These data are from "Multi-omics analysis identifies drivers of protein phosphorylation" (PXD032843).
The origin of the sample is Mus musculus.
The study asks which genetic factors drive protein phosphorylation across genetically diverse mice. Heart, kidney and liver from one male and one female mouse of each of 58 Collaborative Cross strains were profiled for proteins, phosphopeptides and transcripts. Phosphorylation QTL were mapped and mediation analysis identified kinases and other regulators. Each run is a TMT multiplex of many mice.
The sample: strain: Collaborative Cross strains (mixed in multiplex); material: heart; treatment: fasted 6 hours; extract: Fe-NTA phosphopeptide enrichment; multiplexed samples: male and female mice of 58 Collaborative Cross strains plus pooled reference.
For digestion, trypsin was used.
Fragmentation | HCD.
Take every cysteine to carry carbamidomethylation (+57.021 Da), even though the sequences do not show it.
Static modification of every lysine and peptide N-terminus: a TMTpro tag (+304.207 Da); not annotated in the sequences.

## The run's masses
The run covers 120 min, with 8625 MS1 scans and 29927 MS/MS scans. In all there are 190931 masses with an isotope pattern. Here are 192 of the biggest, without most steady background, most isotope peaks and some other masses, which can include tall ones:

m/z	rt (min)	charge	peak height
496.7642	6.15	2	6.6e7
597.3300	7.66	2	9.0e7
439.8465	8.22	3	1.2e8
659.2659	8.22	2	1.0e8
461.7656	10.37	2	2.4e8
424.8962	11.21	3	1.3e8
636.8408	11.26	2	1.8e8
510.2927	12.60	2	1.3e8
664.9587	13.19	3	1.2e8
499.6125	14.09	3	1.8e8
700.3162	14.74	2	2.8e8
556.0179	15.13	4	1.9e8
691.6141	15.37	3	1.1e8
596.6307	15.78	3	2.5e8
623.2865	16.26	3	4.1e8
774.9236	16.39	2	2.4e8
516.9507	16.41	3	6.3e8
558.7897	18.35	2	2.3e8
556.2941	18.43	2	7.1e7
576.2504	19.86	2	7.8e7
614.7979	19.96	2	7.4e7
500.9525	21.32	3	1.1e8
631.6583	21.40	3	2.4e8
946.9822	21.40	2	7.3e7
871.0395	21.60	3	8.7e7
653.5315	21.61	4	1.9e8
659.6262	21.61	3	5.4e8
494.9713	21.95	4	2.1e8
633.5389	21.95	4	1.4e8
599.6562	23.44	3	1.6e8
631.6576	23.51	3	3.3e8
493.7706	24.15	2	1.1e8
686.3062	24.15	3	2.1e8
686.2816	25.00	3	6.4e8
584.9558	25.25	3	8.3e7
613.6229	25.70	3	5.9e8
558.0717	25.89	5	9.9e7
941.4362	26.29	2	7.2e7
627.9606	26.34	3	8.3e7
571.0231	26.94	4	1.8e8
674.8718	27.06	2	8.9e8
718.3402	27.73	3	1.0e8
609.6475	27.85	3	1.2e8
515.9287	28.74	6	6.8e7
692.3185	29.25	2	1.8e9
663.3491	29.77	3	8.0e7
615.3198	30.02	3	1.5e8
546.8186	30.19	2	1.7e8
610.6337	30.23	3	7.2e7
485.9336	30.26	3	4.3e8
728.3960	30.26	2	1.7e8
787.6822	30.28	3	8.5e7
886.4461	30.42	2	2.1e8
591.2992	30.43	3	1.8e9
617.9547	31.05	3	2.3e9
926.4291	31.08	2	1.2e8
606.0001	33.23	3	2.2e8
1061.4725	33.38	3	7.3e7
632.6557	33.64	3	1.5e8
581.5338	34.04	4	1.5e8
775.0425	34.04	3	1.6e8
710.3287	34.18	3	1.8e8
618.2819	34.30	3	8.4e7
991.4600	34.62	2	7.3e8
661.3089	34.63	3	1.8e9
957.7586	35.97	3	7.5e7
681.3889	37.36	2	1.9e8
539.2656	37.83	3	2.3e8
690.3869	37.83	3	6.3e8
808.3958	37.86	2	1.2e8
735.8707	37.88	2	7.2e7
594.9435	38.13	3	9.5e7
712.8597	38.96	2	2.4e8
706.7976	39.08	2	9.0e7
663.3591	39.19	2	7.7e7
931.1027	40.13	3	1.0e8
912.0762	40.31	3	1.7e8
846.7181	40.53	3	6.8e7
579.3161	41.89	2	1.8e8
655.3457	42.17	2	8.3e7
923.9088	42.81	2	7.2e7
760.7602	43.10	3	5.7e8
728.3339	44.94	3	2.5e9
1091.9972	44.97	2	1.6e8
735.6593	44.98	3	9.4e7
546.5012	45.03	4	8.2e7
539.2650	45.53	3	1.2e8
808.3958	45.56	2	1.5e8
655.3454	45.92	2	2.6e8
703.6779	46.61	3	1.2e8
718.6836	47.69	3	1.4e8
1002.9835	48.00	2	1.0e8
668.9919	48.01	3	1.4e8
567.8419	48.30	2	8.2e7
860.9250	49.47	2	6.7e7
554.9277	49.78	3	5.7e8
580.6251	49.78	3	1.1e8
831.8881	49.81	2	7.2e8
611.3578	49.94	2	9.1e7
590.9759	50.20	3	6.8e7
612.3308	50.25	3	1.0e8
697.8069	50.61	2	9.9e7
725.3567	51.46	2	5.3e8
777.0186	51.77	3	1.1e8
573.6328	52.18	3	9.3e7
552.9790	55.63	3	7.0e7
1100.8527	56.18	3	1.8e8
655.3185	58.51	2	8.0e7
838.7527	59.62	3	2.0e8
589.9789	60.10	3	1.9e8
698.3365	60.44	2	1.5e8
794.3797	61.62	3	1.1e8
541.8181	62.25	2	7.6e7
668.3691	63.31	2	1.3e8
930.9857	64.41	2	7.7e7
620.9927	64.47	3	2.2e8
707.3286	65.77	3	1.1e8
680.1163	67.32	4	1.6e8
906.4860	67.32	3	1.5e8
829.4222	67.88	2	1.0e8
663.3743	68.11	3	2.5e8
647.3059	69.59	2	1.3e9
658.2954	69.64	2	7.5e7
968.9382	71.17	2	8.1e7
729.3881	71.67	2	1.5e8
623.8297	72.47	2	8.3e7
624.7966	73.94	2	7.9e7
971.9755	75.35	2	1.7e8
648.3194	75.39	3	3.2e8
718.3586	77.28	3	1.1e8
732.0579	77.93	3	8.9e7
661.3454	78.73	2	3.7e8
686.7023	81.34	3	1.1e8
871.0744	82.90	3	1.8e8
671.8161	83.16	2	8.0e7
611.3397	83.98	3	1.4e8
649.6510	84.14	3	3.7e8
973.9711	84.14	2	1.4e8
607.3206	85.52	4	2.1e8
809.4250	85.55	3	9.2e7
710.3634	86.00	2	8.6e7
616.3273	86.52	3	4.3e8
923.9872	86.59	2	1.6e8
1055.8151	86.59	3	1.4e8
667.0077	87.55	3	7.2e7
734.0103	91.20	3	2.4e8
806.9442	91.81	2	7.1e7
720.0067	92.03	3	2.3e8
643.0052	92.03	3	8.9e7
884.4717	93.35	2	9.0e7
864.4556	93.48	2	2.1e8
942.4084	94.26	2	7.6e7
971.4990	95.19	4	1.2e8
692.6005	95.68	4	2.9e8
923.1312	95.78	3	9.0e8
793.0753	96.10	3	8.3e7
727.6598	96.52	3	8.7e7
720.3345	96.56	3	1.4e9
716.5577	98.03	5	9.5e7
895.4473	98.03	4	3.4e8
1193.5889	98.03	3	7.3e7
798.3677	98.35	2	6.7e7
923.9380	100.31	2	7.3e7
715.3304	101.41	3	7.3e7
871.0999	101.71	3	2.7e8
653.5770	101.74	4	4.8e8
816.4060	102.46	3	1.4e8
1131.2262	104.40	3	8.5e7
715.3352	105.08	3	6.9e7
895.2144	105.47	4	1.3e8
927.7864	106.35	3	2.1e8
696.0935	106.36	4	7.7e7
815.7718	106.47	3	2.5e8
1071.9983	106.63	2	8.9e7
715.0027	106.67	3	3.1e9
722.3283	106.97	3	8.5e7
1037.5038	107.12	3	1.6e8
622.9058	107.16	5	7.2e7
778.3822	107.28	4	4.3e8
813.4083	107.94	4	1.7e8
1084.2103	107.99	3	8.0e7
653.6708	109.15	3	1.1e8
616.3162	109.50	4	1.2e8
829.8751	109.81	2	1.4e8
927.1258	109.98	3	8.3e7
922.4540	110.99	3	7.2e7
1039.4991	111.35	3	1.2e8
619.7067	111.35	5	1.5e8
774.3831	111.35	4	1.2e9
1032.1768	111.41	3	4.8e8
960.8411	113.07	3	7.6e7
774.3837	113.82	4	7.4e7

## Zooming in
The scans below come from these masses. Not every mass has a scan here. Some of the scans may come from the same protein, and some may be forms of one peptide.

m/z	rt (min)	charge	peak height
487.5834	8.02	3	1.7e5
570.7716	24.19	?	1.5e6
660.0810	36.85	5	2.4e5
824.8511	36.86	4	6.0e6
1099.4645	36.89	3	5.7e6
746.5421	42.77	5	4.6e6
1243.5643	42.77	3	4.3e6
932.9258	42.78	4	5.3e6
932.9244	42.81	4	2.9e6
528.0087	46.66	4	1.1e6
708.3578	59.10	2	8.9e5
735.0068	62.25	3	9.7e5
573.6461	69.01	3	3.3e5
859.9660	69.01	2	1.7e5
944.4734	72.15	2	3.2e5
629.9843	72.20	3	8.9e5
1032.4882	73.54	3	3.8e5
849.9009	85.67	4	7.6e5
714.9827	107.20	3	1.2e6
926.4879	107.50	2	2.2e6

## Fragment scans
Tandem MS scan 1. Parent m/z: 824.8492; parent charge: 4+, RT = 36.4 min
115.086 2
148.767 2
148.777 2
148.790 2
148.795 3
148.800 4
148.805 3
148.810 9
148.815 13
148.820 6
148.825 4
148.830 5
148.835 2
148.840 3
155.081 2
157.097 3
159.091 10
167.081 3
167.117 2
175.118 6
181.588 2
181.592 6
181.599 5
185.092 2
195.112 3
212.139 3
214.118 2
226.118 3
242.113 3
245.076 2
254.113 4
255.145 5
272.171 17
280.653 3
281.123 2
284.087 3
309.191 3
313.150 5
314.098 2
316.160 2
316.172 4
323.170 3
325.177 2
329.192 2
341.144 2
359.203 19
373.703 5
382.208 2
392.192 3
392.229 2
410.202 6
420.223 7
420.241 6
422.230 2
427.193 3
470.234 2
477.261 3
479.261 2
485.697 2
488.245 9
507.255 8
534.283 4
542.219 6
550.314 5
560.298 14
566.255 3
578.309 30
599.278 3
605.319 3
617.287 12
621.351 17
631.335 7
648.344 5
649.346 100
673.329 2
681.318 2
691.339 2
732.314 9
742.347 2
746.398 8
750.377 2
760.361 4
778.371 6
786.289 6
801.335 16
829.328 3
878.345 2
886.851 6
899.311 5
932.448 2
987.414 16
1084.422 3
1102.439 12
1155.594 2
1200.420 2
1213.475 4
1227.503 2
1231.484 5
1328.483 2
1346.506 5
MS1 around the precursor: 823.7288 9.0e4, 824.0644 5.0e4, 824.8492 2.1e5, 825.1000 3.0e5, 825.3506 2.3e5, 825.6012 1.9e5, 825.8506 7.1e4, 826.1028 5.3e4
Suggested sequence: DGTAPPPQSPSSPGSGQDEDWS(+79.97)DEESPR 0.99
Source protein: Protein kinase C and casein kinase II substrate protein 3 (Pacsin3, Q99JB8)
Labelled peaks:
175.118  y(1)
272.171  y(2)
359.203  y(3)
488.245  y(4)
617.287  y(5)
732.314  y(6)
899.311  y(7)
1200.420  y(9)
420.241  b(1)
477.261  b(2)
578.309  b(3)
649.346  b(4)
746.398  b(5)
1155.594  b(9)
255.145  y(2)-NH3
470.234  y(4)-H2O
599.278  y(5)-H2O
801.335  y(7)-H3PO4
987.414  y(8)-H3PO4
1102.439  y(9)-H3PO4
1231.484  y(10)-H3PO4
1346.506  y(11)-H3PO4
886.851  y(16)-H3PO4^2
560.298  b(3)-H2O
631.335  b(4)-H2O
550.314  a(3)
621.351  a(4)
155.081  internal-PG
157.097  internal-SP-CO
167.081  internal-SP-H2O
167.117  internal-PP-CO
185.092  internal-SP
195.112  internal-PP
226.118  internal-PQ
242.113  internal-SPG
245.076  internal-DE
313.150  internal-PQS
323.170  internal-PPQ
410.202  internal-PPQS
420.223  internal-PPPQ
427.193  internal-PGSGQ
507.255  internal-PPPQS
542.219  internal-PGSGQD
159.091  imm W

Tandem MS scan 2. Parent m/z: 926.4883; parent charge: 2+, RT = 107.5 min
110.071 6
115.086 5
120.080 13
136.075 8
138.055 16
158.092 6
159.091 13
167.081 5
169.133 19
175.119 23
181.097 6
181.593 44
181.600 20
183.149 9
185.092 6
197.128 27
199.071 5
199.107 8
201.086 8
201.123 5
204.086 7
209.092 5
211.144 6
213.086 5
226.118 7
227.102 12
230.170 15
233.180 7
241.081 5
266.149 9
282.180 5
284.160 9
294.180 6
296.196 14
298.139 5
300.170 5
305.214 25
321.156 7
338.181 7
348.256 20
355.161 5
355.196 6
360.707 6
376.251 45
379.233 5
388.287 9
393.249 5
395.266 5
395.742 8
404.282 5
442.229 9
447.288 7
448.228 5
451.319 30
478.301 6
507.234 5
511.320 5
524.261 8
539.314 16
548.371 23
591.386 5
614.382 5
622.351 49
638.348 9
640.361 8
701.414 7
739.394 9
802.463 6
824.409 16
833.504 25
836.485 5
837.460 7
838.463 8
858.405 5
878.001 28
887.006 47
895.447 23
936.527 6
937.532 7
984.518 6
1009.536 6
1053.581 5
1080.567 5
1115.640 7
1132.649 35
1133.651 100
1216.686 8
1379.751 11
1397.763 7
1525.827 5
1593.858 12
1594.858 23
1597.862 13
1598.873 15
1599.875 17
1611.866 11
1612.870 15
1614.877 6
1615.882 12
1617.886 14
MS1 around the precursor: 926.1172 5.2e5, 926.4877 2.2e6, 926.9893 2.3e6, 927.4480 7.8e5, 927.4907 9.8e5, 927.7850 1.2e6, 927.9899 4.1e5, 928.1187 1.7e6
Suggested sequence: AYT(+79.97)PVVVTLWYR 0.99
Source protein: Cyclin-dependent kinase 11B (Cdk11b, P24788)
Labelled peaks:
175.119  y(1)
338.181  y(2)
524.261  y(3)
837.460  y(6)
936.527  y(7)
1132.649  y(9)
376.251  b(1)
539.314  b(2)
158.092  y(1)-NH3
321.156  y(2)-NH3
507.234  y(3)-NH3
622.351  b(3)-H3PO4
348.256  a(1)
511.320  a(2)
296.196  internal-PVV
395.266  internal-PVVV
136.075  imm Y
159.091  imm W
305.214  cleaved tag
937.532  y(7) isotope

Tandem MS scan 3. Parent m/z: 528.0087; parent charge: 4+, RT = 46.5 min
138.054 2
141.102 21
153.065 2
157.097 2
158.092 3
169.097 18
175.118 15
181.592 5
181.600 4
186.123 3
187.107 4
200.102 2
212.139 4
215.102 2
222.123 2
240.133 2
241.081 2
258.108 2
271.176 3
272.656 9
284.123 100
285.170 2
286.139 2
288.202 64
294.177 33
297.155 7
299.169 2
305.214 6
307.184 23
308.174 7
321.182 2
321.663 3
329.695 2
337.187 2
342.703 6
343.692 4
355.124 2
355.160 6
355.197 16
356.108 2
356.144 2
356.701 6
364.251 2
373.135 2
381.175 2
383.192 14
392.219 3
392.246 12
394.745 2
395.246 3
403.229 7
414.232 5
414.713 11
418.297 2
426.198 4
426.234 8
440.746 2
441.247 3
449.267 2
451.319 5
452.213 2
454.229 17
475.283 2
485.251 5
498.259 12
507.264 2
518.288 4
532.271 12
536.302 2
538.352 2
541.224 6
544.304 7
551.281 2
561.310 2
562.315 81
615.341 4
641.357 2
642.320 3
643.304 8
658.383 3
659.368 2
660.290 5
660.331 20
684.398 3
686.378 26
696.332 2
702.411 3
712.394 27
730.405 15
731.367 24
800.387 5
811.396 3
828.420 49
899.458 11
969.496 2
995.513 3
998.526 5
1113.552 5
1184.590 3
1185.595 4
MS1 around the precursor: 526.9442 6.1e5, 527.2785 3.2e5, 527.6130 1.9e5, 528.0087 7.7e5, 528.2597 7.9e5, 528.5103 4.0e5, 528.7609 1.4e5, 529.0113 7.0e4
Suggested sequence: STS(+79.97)PAPADVAPAQEDLR 0.70 / ST(+79.97)SPAPADVAPAQEDLR 0.25
Source protein: Ras GTPase-activating protein-binding protein 1 (G3bp1, P97855)
Labelled peaks (best match):
175.118  y(1)
288.202  y(2)
403.229  y(3)
532.271  y(4)
660.331  y(5)
731.367  y(6)
828.420  y(7)
414.713  y(7)^2
899.458  y(8)
998.526  y(9)
1113.552  y(10)
1184.590  y(11)
392.246  b(1)
660.290  b(3)
158.092  y(1)-NH3
271.176  y(2)-NH3
642.320  y(5)-H2O
643.304  y(5)-NH3
321.663  y(5)-H2O^2
811.396  y(7)-NH3
475.283  b(2)-H2O
562.315  b(3)-H3PO4
659.368  b(4)-H3PO4
730.405  b(5)-H3PO4
364.251  a(1)
141.102  internal-PA-CO
169.097  internal-PA
187.107  internal-DV-CO
200.102  internal-AQ
215.102  internal-DV
240.133  internal-APA
258.108  internal-QE
284.123  internal-PAD
286.139  internal-ADV
297.155  internal-PAQ
337.187  internal-PAPA
355.124  internal-QED-H2O
355.160  internal-APAD
373.135  internal-QED
383.192  internal-PADV
426.198  internal-PAQE
452.213  internal-PAPAD
454.229  internal-PADVA
541.224  internal-PAQED
551.281  internal-PAPADV
305.214  cleaved tag

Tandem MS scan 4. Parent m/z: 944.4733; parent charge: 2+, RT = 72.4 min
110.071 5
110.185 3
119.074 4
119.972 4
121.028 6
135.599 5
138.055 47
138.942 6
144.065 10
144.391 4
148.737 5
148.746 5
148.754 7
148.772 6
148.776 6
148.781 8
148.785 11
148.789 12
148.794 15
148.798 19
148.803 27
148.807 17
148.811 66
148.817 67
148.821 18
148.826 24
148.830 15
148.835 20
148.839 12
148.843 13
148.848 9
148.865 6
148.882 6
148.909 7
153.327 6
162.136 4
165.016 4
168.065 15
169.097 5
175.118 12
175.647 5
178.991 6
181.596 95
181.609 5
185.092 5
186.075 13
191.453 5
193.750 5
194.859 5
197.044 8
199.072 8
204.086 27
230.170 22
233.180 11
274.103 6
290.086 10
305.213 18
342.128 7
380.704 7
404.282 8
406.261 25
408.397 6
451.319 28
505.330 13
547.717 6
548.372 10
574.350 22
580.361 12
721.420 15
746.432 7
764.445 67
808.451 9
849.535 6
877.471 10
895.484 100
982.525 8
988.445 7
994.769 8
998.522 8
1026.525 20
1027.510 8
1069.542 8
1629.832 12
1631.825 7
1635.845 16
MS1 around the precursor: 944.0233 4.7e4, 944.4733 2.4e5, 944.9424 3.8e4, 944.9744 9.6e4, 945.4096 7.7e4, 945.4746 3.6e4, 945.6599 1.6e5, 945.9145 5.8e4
Suggested sequence: TVS(+79.97)FSSMPSEK 0.98
Source protein: Inactive phospholipase C-like protein 1 (Plcl1, Q3USB7)
Labelled peaks:
451.319  y(1)
580.361  y(2)
764.445  y(4)
895.484  y(5)
982.525  y(6)
1069.542  y(7)
406.261  b(1)
505.330  b(2)
746.432  y(4)-H2O
877.471  y(5)-H2O
574.350  b(3)-H3PO4
721.420  b(4)-H3PO4
808.451  b(5)-H3PO4
1026.525  b(7)-H3PO4
305.213  cleaved tag

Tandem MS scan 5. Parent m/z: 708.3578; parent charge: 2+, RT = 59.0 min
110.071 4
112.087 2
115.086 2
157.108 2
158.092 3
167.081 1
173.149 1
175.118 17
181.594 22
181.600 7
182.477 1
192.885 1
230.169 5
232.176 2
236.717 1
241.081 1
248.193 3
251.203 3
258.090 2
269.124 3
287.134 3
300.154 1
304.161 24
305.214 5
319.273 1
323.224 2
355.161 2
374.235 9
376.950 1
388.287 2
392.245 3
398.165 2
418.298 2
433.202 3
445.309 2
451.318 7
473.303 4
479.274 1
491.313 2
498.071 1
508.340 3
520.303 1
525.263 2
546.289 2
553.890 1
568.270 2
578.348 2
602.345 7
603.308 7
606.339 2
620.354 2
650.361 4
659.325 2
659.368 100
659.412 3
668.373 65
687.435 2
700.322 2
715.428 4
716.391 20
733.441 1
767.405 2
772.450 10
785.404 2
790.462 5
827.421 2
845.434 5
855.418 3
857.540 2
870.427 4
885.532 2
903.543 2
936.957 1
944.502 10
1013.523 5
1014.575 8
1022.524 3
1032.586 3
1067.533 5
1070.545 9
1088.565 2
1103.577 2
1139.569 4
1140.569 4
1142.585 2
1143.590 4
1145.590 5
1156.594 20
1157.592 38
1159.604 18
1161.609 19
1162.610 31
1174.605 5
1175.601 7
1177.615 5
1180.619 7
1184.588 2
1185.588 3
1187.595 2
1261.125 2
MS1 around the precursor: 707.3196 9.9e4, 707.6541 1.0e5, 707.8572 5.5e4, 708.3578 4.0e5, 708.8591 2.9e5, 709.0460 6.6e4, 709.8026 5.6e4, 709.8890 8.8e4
Suggested sequence: S(+79.97)VELGLEER 0.99
Source protein: Adenylate cyclase type 5 (Adcy5, P84309)
Labelled peaks:
175.118  y(1)
304.161  y(2)
433.202  y(3)
546.289  y(4)
603.308  y(5)
716.391  y(6)
845.434  y(7)
944.502  y(8)
700.322  b(3)
870.427  b(5)
157.108  y(1)-H2O
158.092  y(1)-NH3
287.134  y(2)-NH3
827.421  y(7)-H2O
473.303  b(2)-H3PO4
602.345  b(3)-H3PO4
715.428  b(4)-H3PO4
772.450  b(5)-H3PO4
885.532  b(6)-H3PO4
1014.575  b(7)-H3PO4
659.368  precursor-H3PO4^2
300.154  internal-ELG
112.087  imm R-NH3
305.214  cleaved tag

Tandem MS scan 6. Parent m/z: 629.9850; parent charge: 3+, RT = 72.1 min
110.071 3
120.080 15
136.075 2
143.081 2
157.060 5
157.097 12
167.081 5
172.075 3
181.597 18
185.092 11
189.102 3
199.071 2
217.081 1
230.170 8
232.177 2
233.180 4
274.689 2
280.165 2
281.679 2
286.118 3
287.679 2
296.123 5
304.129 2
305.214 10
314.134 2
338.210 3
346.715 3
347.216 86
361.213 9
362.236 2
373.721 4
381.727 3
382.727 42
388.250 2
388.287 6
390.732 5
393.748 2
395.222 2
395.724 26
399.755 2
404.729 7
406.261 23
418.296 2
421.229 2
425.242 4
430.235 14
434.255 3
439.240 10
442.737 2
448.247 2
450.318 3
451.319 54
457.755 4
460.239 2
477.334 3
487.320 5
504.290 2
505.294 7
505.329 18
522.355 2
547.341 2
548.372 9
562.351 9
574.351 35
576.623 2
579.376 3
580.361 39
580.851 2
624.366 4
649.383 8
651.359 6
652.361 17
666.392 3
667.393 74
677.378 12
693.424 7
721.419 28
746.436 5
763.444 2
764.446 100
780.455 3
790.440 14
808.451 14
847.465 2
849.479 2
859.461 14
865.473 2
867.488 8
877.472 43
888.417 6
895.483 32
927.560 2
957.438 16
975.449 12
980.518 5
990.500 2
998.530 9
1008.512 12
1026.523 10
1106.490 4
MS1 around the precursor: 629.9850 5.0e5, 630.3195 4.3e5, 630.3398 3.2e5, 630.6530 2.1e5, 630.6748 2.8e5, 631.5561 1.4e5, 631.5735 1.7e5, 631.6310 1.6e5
The same neutral mass as scan 4, in a different charge state and at about the same time. The peaks in common include scan 4's b(1), b(2), y(1), y(2), y(4) and y(5).
Suggested sequence: TVS(+79.97)FSSMPSEK 0.99
Source protein: Inactive phospholipase C-like protein 1 (Plcl1, Q3USB7)
Labelled peaks:
451.319  y(1)
580.361  y(2)
667.393  y(3)
764.446  y(4)
382.727  y(4)^2
895.483  y(5)
448.247  y(5)^2
406.261  b(1)
505.329  b(2)
562.351  y(2)-H2O
281.679  y(2)-H2O^2
649.383  y(3)-H2O
746.436  y(4)-H2O
373.721  y(4)-H2O^2
877.472  y(5)-H2O
439.240  y(5)-H2O^2
487.320  b(2)-H2O
574.351  b(3)-H3PO4
721.419  b(4)-H3PO4
808.451  b(5)-H3PO4
888.417  b(5)-H2O
975.449  b(6)-H2O
1026.523  b(7)-H3PO4
1106.490  b(7)-H2O
477.334  a(2)
157.097  internal-PS-CO
167.081  internal-PS-H2O
185.092  internal-PS
199.071  internal-SE-H2O
217.081  internal-SE
296.123  internal-PSE-H2O
314.134  internal-PSE
120.080  imm F
305.214  cleaved tag

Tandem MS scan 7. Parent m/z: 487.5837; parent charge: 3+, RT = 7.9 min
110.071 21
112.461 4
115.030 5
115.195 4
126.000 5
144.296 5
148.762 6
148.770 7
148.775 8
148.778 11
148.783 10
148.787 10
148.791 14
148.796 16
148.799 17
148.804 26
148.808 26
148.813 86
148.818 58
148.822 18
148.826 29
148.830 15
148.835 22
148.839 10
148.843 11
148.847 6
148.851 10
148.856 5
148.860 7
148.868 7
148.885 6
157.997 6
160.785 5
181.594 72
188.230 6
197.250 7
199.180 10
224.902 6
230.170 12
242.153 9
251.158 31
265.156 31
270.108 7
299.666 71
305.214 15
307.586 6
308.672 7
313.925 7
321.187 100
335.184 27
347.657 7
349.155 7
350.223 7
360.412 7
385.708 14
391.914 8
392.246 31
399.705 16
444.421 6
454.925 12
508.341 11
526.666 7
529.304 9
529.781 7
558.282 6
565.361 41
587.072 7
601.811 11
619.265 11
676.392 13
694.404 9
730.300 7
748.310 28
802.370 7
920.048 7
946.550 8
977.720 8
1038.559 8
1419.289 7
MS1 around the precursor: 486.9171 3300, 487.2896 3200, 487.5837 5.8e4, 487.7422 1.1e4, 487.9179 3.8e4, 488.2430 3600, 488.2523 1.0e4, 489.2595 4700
Suggested sequence: SHS(+79.97)AEGGK 0.99
Source protein: Cyclin-dependent kinase 11B (Cdk11b, P24788)
Labelled peaks:
508.341  y(2)
565.361  y(3)
694.404  y(4)
392.246  b(1)
529.304  b(2)
265.156  b(2)^2
676.392  y(4)-H2O
299.666  b(3)-H3PO4^2
335.184  b(4)-H3PO4^2
399.705  b(5)-H3PO4^2
454.925  precursor-H3PO4^3
110.071  imm H
305.214  cleaved tag

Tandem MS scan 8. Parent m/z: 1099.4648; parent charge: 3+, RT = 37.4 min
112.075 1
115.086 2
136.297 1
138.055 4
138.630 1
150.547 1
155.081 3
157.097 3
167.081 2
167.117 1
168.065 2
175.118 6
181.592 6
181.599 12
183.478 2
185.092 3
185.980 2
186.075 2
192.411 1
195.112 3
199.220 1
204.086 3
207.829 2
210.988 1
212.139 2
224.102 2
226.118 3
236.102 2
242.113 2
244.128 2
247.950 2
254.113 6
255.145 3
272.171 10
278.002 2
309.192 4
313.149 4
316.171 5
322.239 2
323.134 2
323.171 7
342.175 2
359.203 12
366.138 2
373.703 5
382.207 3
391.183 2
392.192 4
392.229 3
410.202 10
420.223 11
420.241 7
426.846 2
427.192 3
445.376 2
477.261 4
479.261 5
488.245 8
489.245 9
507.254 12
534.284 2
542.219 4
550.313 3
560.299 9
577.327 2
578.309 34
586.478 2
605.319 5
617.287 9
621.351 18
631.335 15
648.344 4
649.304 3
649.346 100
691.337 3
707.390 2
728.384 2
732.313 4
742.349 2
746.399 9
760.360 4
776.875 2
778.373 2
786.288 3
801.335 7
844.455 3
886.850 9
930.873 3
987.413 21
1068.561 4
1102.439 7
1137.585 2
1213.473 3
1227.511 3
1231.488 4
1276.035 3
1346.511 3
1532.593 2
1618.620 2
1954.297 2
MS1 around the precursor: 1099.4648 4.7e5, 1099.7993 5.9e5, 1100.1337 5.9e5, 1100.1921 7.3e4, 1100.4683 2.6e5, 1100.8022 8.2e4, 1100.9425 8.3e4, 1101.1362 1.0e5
Same neutral mass as scan 1, at another charge. Shared peaks include that scan's b(4), b(5), y(1), y(2), y(3), y(4), y(5) and y(6).
Suggested sequence: DGTAPPPQSPSSPGSGQDEDWS(+79.97)DEESPR 0.99
Source protein: Protein kinase C and casein kinase II substrate protein 3 (Pacsin3, Q99JB8)
Labelled peaks:
175.118  y(1)
272.171  y(2)
359.203  y(3)
488.245  y(4)
617.287  y(5)
732.313  y(6)
420.241  b(1)
477.261  b(2)
578.309  b(3)
649.346  b(4)
746.399  b(5)
1068.561  b(8)
255.145  y(2)-NH3
342.175  y(3)-NH3
801.335  y(7)-H3PO4
987.413  y(8)-H3PO4
1102.439  y(9)-H3PO4
1231.488  y(10)-H3PO4
1346.511  y(11)-H3PO4
1618.620  y(14)-H3PO4
886.850  y(16)-H3PO4^2
560.299  b(3)-H2O
631.335  b(4)-H2O
728.384  b(5)-H2O
1137.585  b(9)-H2O
550.313  a(3)
621.351  a(4)
155.081  internal-PG
157.097  internal-SP-CO
167.081  internal-SP-H2O
167.117  internal-PP-CO
185.092  internal-SP
195.112  internal-PP
224.102  internal-SPG-H2O
226.118  internal-PQ
242.113  internal-SPG
313.149  internal-PQS
323.171  internal-PPQ
410.202  internal-PPQS
420.223  internal-PPPQ
427.192  internal-PGSGQ
507.254  internal-PPPQS
542.219  internal-PGSGQD

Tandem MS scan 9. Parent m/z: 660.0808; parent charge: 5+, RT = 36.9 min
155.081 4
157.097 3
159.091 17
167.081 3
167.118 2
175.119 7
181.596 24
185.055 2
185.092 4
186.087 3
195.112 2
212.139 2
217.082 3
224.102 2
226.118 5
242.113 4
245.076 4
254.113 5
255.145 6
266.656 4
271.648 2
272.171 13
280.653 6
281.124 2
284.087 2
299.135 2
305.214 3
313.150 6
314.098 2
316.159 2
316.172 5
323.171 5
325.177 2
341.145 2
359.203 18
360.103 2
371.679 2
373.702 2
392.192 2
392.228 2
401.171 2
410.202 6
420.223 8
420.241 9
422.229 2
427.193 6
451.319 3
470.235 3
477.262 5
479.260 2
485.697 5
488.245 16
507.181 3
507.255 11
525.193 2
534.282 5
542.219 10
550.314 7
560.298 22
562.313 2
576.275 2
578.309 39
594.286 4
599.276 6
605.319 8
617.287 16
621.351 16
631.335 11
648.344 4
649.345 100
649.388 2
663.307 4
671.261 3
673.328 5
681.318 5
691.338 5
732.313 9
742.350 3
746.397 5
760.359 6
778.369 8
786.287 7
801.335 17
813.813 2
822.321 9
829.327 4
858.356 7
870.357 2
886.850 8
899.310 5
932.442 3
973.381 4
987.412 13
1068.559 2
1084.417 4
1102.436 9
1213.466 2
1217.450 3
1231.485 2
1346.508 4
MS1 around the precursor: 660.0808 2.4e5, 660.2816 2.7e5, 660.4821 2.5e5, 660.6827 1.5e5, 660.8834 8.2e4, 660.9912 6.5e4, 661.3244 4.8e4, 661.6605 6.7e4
Same neutral mass as scan 1, in a different charge state and at about the same time. Recurring here: scan 1's b(5), y(1), y(2), y(3), y(4), y(5), y(6) and y(7).
Suggested sequence: DGTAPPPQSPSSPGSGQDEDWS(+79.97)DEESPR 0.99
Source protein: Protein kinase C and casein kinase II substrate protein 3 (Pacsin3, Q99JB8)
Labelled peaks:
175.119  y(1)
272.171  y(2)
359.203  y(3)
488.245  y(4)
617.287  y(5)
732.313  y(6)
899.310  y(7)
420.241  b(1)
477.262  b(2)
578.309  b(3)
649.345  b(4)
746.397  b(5)
1068.559  b(8)
255.145  y(2)-NH3
470.235  y(4)-H2O
599.276  y(5)-H2O
801.335  y(7)-H3PO4
401.171  y(7)-H3PO4^2
987.412  y(8)-H3PO4
1102.436  y(9)-H3PO4
1231.485  y(10)-H3PO4
1346.508  y(11)-H3PO4
886.850  y(16)-H3PO4^2
560.298  b(3)-H2O
631.335  b(4)-H2O
550.314  a(3)
621.351  a(4)
155.081  internal-PG
157.097  internal-SP-CO
167.081  internal-SP-H2O
167.118  internal-PP-CO
185.092  internal-SP
186.087  internal-GQ
195.112  internal-PP
217.082  internal-ES
224.102  internal-SPG-H2O
226.118  internal-PQ
242.113  internal-SPG
245.076  internal-DE
299.135  internal-PGSG
313.150  internal-PQS
323.171  internal-PPQ
360.103  internal-DED
410.202  internal-PPQS
420.223  internal-PPPQ
427.193  internal-PGSGQ
507.255  internal-PPPQS
542.219  internal-PGSGQD
594.286  internal-PPQSPS
159.091  imm W
305.214  cleaved tag

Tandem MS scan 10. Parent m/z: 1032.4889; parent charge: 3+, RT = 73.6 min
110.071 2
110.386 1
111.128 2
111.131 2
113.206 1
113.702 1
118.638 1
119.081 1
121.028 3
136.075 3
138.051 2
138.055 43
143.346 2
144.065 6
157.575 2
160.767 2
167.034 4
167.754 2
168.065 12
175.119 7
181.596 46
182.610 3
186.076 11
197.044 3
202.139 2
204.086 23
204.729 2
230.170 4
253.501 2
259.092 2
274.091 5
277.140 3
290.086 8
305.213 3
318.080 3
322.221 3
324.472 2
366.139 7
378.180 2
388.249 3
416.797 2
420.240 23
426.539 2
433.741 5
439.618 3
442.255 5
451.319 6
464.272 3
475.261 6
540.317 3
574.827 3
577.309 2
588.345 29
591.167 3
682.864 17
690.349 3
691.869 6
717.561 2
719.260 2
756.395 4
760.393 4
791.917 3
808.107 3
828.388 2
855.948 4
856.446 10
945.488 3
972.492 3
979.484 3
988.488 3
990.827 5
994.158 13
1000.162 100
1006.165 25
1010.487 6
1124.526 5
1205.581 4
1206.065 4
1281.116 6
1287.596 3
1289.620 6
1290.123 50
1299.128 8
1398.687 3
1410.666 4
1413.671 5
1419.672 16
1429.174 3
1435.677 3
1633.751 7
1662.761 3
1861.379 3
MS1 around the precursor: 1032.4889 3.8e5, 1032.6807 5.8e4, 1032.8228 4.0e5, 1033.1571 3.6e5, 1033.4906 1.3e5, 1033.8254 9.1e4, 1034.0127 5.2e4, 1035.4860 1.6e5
Suggested sequence: no reliable match

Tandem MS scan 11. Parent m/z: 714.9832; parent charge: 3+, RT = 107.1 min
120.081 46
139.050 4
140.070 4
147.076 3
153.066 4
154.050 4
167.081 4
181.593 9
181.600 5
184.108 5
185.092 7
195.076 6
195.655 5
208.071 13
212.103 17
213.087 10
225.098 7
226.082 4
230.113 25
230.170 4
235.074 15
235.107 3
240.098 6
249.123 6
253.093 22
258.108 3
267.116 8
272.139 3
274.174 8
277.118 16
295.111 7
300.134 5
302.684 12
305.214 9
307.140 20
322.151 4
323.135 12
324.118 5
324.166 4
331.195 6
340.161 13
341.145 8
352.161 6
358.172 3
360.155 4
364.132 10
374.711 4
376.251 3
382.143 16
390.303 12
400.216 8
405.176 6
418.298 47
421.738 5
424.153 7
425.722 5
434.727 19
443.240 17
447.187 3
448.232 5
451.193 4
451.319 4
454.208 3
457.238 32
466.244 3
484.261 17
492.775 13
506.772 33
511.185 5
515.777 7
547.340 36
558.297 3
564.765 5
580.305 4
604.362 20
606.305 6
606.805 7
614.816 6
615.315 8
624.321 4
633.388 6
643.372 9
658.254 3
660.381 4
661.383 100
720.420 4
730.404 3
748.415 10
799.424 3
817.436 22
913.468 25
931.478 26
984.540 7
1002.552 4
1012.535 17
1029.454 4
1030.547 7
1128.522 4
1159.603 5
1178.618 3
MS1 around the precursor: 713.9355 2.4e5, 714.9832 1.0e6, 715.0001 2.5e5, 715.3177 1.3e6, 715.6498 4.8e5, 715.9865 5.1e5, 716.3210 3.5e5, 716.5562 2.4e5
Suggested sequence: no peptide assigned

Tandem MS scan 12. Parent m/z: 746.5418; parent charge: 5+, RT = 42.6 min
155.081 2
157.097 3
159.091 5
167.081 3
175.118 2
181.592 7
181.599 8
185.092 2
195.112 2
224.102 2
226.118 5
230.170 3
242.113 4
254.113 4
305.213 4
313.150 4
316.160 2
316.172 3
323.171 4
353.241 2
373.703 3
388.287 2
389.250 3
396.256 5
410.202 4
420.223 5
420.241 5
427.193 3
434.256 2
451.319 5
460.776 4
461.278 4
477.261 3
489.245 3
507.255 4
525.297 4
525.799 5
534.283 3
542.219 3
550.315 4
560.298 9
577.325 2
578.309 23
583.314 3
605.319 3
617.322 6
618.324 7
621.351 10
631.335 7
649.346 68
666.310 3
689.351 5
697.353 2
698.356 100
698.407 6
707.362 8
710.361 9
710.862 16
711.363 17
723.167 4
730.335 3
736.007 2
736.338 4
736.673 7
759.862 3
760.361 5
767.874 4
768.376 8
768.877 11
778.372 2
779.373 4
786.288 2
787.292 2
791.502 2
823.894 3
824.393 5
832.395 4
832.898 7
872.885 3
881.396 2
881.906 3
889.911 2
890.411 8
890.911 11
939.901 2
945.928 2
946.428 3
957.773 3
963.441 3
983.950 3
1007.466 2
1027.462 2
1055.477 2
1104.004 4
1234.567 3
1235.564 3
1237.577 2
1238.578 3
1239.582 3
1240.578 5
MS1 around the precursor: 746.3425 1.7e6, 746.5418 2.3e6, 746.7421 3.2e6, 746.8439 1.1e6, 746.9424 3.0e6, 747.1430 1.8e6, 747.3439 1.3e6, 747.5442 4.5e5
Against scan 8, this peptide measures about 432.30 Da heavier. The peaks in common include that scan's b(1), b(2), b(3) and b(4). Shifted by that mass: scan 8's y(3) to 791.502 (y(4) here).
Suggested sequence: DGTAPPPQSPSSPGSGQDEDWS(+79.97)DEESPRK 0.99
Source protein: Protein kinase C and casein kinase II substrate protein 3 (Pacsin3, Q99JB8)
Labelled peaks:
451.319  y(1)
791.502  y(4)
396.256  y(4)^2
460.776  y(5)^2
525.297  y(6)^2
666.310  y(8)^2
420.241  b(1)
477.261  b(2)
578.309  b(3)
649.346  b(4)
617.322  y(8)-H3PO4^2
710.361  y(9)-H3PO4^2
767.874  y(10)-H3PO4^2
832.395  y(11)-H3PO4^2
889.911  y(12)-H3PO4^2
560.298  b(3)-H2O
631.335  b(4)-H2O
550.315  a(3)
621.351  a(4)
224.102  internal-SPG-H2O
242.113  internal-SPG
313.150  internal-PQS
323.171  internal-PPQ
410.202  internal-PPQS
420.223  internal-PPPQ
427.193  internal-PGSGQ
507.255  internal-PPPQS
542.219  internal-PGSGQD
159.091  imm W
305.213  cleaved tag
461.278  y(5)^2 isotope
525.799  y(6)^2 isotope

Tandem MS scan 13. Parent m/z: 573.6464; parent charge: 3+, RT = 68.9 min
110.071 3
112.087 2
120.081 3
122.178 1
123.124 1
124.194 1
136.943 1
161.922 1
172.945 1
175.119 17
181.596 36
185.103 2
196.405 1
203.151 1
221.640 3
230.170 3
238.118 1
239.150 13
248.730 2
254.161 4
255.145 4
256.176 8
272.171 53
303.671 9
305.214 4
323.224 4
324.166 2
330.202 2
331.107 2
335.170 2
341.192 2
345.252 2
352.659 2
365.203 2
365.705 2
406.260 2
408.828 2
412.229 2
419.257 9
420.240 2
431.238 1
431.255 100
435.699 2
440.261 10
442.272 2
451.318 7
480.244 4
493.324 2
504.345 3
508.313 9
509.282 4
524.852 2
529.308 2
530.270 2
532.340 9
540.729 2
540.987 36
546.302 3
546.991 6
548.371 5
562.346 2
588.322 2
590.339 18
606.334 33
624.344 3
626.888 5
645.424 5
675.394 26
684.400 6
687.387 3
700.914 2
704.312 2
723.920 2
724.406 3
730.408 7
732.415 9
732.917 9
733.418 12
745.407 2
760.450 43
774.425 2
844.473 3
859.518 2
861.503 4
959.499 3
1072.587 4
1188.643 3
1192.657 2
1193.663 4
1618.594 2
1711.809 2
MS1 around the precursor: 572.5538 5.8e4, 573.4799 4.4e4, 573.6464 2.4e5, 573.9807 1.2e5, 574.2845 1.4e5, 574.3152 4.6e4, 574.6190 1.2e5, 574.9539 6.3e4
Suggested sequence: NILDVRPPAS(+79.97)PR 0.99
Source protein: Coronin-6 (Coro6, Q920M5)
Labelled peaks:
175.119  y(1)
272.171  y(2)
704.312  y(6)
352.659  y(6)^2
480.244  y(8)^2
419.257  b(1)
532.340  b(2)
645.424  b(3)
760.450  b(4)
859.518  b(5)
508.313  b(6)^2
254.161  y(2)-H2O
255.145  y(2)-NH3
341.192  y(3)-H3PO4
412.229  y(4)-H3PO4
509.282  y(5)-H3PO4
606.334  y(6)-H3PO4
303.671  y(6)-H3PO4^2
861.503  y(8)-H3PO4
431.255  y(8)-H3PO4^2
675.394  b(10)-H3PO4^2
723.920  b(11)-H3PO4^2
504.345  a(2)
540.987  precursor-H3PO4^3
256.176  internal-VR
112.087  imm R-NH3
305.214  cleaved tag

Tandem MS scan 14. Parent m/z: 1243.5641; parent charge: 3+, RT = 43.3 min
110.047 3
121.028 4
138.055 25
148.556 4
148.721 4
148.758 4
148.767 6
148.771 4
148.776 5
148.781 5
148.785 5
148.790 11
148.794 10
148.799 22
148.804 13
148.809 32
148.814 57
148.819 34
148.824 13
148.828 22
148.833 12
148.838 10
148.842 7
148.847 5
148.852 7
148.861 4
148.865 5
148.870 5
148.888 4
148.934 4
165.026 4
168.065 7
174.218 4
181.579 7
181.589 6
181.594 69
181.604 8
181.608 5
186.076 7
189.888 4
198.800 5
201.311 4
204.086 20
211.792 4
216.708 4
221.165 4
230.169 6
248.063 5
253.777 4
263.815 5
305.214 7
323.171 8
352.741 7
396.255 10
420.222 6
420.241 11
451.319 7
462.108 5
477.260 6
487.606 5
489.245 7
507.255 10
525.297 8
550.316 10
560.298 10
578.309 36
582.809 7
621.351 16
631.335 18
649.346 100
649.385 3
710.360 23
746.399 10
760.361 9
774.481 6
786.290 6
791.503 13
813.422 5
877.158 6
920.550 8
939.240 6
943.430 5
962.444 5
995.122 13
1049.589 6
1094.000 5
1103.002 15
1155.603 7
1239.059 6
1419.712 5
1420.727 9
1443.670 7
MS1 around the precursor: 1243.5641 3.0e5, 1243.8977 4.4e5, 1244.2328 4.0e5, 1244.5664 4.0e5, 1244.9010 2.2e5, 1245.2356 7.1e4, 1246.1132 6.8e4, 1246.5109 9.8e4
Same neutral mass as scan 12, at another charge. The peaks in common include scan 12's b(1), b(2), b(3), b(4), y(1), y(4), y(4)^2 and y(6)^2.
Suggested sequence: DGTAPPPQSPSSPGSGQDEDWS(+79.97)DEESPRK 0.95
Source protein: Protein kinase C and casein kinase II substrate protein 3 (Pacsin3, Q99JB8)
Labelled peaks:
451.319  y(1)
352.741  y(3)^2
791.503  y(4)
396.255  y(4)^2
920.550  y(5)
1049.589  y(6)
525.297  y(6)^2
582.809  y(7)^2
420.241  b(1)
477.260  b(2)
578.309  b(3)
649.346  b(4)
746.399  b(5)
1155.603  b(9)
774.481  y(4)-NH3
1419.712  y(9)-H3PO4
710.360  y(9)-H3PO4^2
1103.002  y(17)-H3PO4^2
560.298  b(3)-H2O
631.335  b(4)-H2O
550.316  a(3)
621.351  a(4)
323.171  internal-PPQ
420.222  internal-PPPQ
507.255  internal-PPPQS
305.214  cleaved tag
1420.727  y(9)-H3PO4 isotope

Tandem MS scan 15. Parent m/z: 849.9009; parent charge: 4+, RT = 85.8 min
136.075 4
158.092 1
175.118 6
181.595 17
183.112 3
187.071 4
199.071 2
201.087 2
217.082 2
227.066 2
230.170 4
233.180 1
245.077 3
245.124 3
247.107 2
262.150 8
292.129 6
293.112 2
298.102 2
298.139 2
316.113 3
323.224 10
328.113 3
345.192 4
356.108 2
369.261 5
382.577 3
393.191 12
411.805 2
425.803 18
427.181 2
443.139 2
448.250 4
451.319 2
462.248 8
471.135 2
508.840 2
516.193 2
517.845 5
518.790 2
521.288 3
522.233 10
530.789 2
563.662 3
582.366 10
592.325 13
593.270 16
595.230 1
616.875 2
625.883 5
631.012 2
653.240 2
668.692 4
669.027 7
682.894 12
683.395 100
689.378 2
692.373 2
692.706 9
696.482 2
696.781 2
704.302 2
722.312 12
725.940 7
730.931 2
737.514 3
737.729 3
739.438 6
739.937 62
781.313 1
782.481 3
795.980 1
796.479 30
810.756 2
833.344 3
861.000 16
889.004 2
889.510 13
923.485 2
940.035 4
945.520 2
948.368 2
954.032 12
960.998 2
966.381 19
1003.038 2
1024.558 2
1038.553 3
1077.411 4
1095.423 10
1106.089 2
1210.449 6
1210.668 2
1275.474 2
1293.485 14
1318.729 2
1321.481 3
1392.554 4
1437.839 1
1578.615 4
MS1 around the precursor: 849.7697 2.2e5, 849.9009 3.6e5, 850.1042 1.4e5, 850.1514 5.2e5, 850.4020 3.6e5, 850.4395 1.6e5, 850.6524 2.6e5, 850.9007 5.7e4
Suggested sequence: KLPSESDLLEGEVT(+79.97)DEDEEAEMSR 0.99
Source protein: Inactive phospholipase C-like protein 1 (Plcl1, Q3USB7)
Labelled peaks:
175.118  y(1)
262.150  y(2)
393.191  y(3)
522.233  y(4)
593.270  y(5)
722.312  y(6)
966.381  y(8)
1095.423  y(9)
1210.449  y(10)
737.514  b(1)
369.261  b(1)^2
425.803  b(2)^2
517.845  b(4)^2
582.366  b(5)^2
625.883  b(6)^2
683.395  b(7)^2
739.937  b(8)^2
796.479  b(9)^2
861.000  b(10)^2
889.510  b(11)^2
954.032  b(12)^2
158.092  y(1)-NH3
245.124  y(2)-NH3
704.302  y(6)-H2O
833.344  y(7)-H2O
948.368  y(8)-H2O
1077.411  y(9)-H2O
1293.485  y(11)-H3PO4
1392.554  y(12)-H3PO4
696.781  y(12)-H3PO4^2
1578.615  y(14)-H3PO4
508.840  b(4)-H2O^2
616.875  b(6)-H2O^2
730.931  b(8)-H2O^2
945.520  b(12)-NH3^2
187.071  internal-EG
199.071  internal-SE-H2O
201.087  internal-EA
217.082  internal-SE
227.066  internal-DE-H2O
245.077  internal-DE
298.102  internal-EGE-H2O
316.113  internal-EGE
516.193  internal-PSESD

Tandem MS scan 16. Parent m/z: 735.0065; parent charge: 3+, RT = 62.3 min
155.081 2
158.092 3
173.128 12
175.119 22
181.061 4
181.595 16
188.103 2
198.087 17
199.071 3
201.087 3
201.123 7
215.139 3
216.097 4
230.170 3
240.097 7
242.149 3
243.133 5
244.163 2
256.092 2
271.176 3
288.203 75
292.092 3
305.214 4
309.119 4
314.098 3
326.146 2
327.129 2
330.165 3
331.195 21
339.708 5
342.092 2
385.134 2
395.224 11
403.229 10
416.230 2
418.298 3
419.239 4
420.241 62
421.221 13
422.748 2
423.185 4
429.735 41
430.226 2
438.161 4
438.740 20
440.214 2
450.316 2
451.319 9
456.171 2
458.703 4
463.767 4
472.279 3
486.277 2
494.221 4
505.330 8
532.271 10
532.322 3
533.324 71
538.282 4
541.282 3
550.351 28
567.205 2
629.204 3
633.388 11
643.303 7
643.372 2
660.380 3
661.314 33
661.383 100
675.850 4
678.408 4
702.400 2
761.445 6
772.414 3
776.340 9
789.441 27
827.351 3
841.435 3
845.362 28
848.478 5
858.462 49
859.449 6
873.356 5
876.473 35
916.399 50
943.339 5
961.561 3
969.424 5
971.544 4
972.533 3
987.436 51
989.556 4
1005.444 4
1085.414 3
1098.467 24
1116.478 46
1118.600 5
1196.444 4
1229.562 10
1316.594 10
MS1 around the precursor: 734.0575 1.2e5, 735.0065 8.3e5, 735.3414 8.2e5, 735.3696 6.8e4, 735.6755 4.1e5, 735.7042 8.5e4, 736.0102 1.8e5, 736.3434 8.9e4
Suggested sequence: DLQQSIEAAS(+79.97)DEEDLR 0.99
Source protein: Protein kinase C and casein kinase II substrate protein 3 (Pacsin3, Q99JB8)
Labelled peaks:
175.119  y(1)
288.203  y(2)
403.229  y(3)
532.271  y(4)
661.314  y(5)
776.340  y(6)
943.339  y(7)
1085.414  y(9)
420.241  b(1)
533.324  b(2)
661.383  b(3)
789.441  b(4)
876.473  b(5)
989.556  b(6)
1118.600  b(7)
158.092  y(1)-NH3
271.176  y(2)-NH3
643.303  y(5)-H2O
845.362  y(7)-H3PO4
423.185  y(7)-H3PO4^2
916.399  y(8)-H3PO4
458.703  y(8)-H3PO4^2
987.436  y(9)-H3PO4
494.221  y(9)-H3PO4^2
1116.478  y(10)-H3PO4
1196.444  y(10)-H2O
1229.562  y(11)-H3PO4
1316.594  y(12)-H3PO4
643.372  b(3)-H2O
772.414  b(4)-NH3
858.462  b(5)-H2O
859.449  b(5)-NH3
971.544  b(6)-H2O
972.533  b(6)-NH3
505.330  a(2)
633.388  a(3)
761.445  a(4)
848.478  a(5)
961.561  a(6)
173.128  internal-SI-CO
188.103  internal-QS-CO
198.087  internal-QS-H2O
201.087  internal-EA
201.123  internal-SI
215.139  internal-IE-CO
216.097  internal-QS
242.149  internal-LQ
243.133  internal-IE
330.165  internal-SIE
305.214  cleaved tag

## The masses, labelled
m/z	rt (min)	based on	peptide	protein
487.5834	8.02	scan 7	SHS(+79.97)AEGGK	Cdk11b
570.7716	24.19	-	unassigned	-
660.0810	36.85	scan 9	DGTAPPPQSPSSPGSGQDEDWS(+79.97)DEESPR	Pacsin3
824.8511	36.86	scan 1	DGTAPPPQSPSSPGSGQDEDWS(+79.97)DEESPR	Pacsin3
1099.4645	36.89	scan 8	DGTAPPPQSPSSPGSGQDEDWS(+79.97)DEESPR	Pacsin3
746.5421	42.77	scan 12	DGTAPPPQSPSSPGSGQDEDWS(+79.97)DEESPRK	Pacsin3
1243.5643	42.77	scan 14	DGTAPPPQSPSSPGSGQDEDWS(+79.97)DEESPRK	Pacsin3
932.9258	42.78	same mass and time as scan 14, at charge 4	DGTAPPPQSPSSPGSGQDEDWS(+79.97)DEESPRK	Pacsin3
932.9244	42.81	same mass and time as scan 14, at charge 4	DGTAPPPQSPSSPGSGQDEDWS(+79.97)DEESPRK	Pacsin3
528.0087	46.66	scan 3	STS(+79.97)PAPADVAPAQEDLR (site uncertain)	G3bp1
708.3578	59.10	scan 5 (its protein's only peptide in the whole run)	S(+79.97)VELGLEER	Adcy5 (rests on one peptide)
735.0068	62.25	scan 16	DLQQSIEAAS(+79.97)DEEDLR	Pacsin3
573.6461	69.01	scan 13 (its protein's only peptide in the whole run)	NILDVRPPAS(+79.97)PR	Coro6 (rests on one peptide)
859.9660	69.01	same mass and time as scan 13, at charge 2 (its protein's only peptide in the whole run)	NILDVRPPAS(+79.97)PR	Coro6 (rests on one peptide)
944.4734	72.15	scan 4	TVS(+79.97)FSSMPSEK	Plcl1
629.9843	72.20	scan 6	TVS(+79.97)FSSMPSEK	Plcl1
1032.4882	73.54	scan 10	unassigned	-
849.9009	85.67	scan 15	KLPSESDLLEGEVT(+79.97)DEDEEAEMSR	Plcl1
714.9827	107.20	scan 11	unassigned	-
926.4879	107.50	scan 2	AYT(+79.97)PVVVTLWYR	Cdk11b

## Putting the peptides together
- Scans 1, 8, 9, 12, 14 and 16: 3 peptides of Protein kinase C and casein kinase II substrate protein 3 (Pacsin3, Q99JB8). These scans cover residues 267-282 and 333-361 of its 424 residues.
- Scans 2 and 7: 2 peptides of Cyclin-dependent kinase 11B (Cdk11b, P24788). These scans cover residues 113-120 and 582-593 of its 784 residues.
- Scans 4, 6 and 15: 2 peptides of Inactive phospholipase C-like protein 1 (Plcl1, Q3USB7). These scans cover residues 94-104 and 544-567 of its 1096 residues.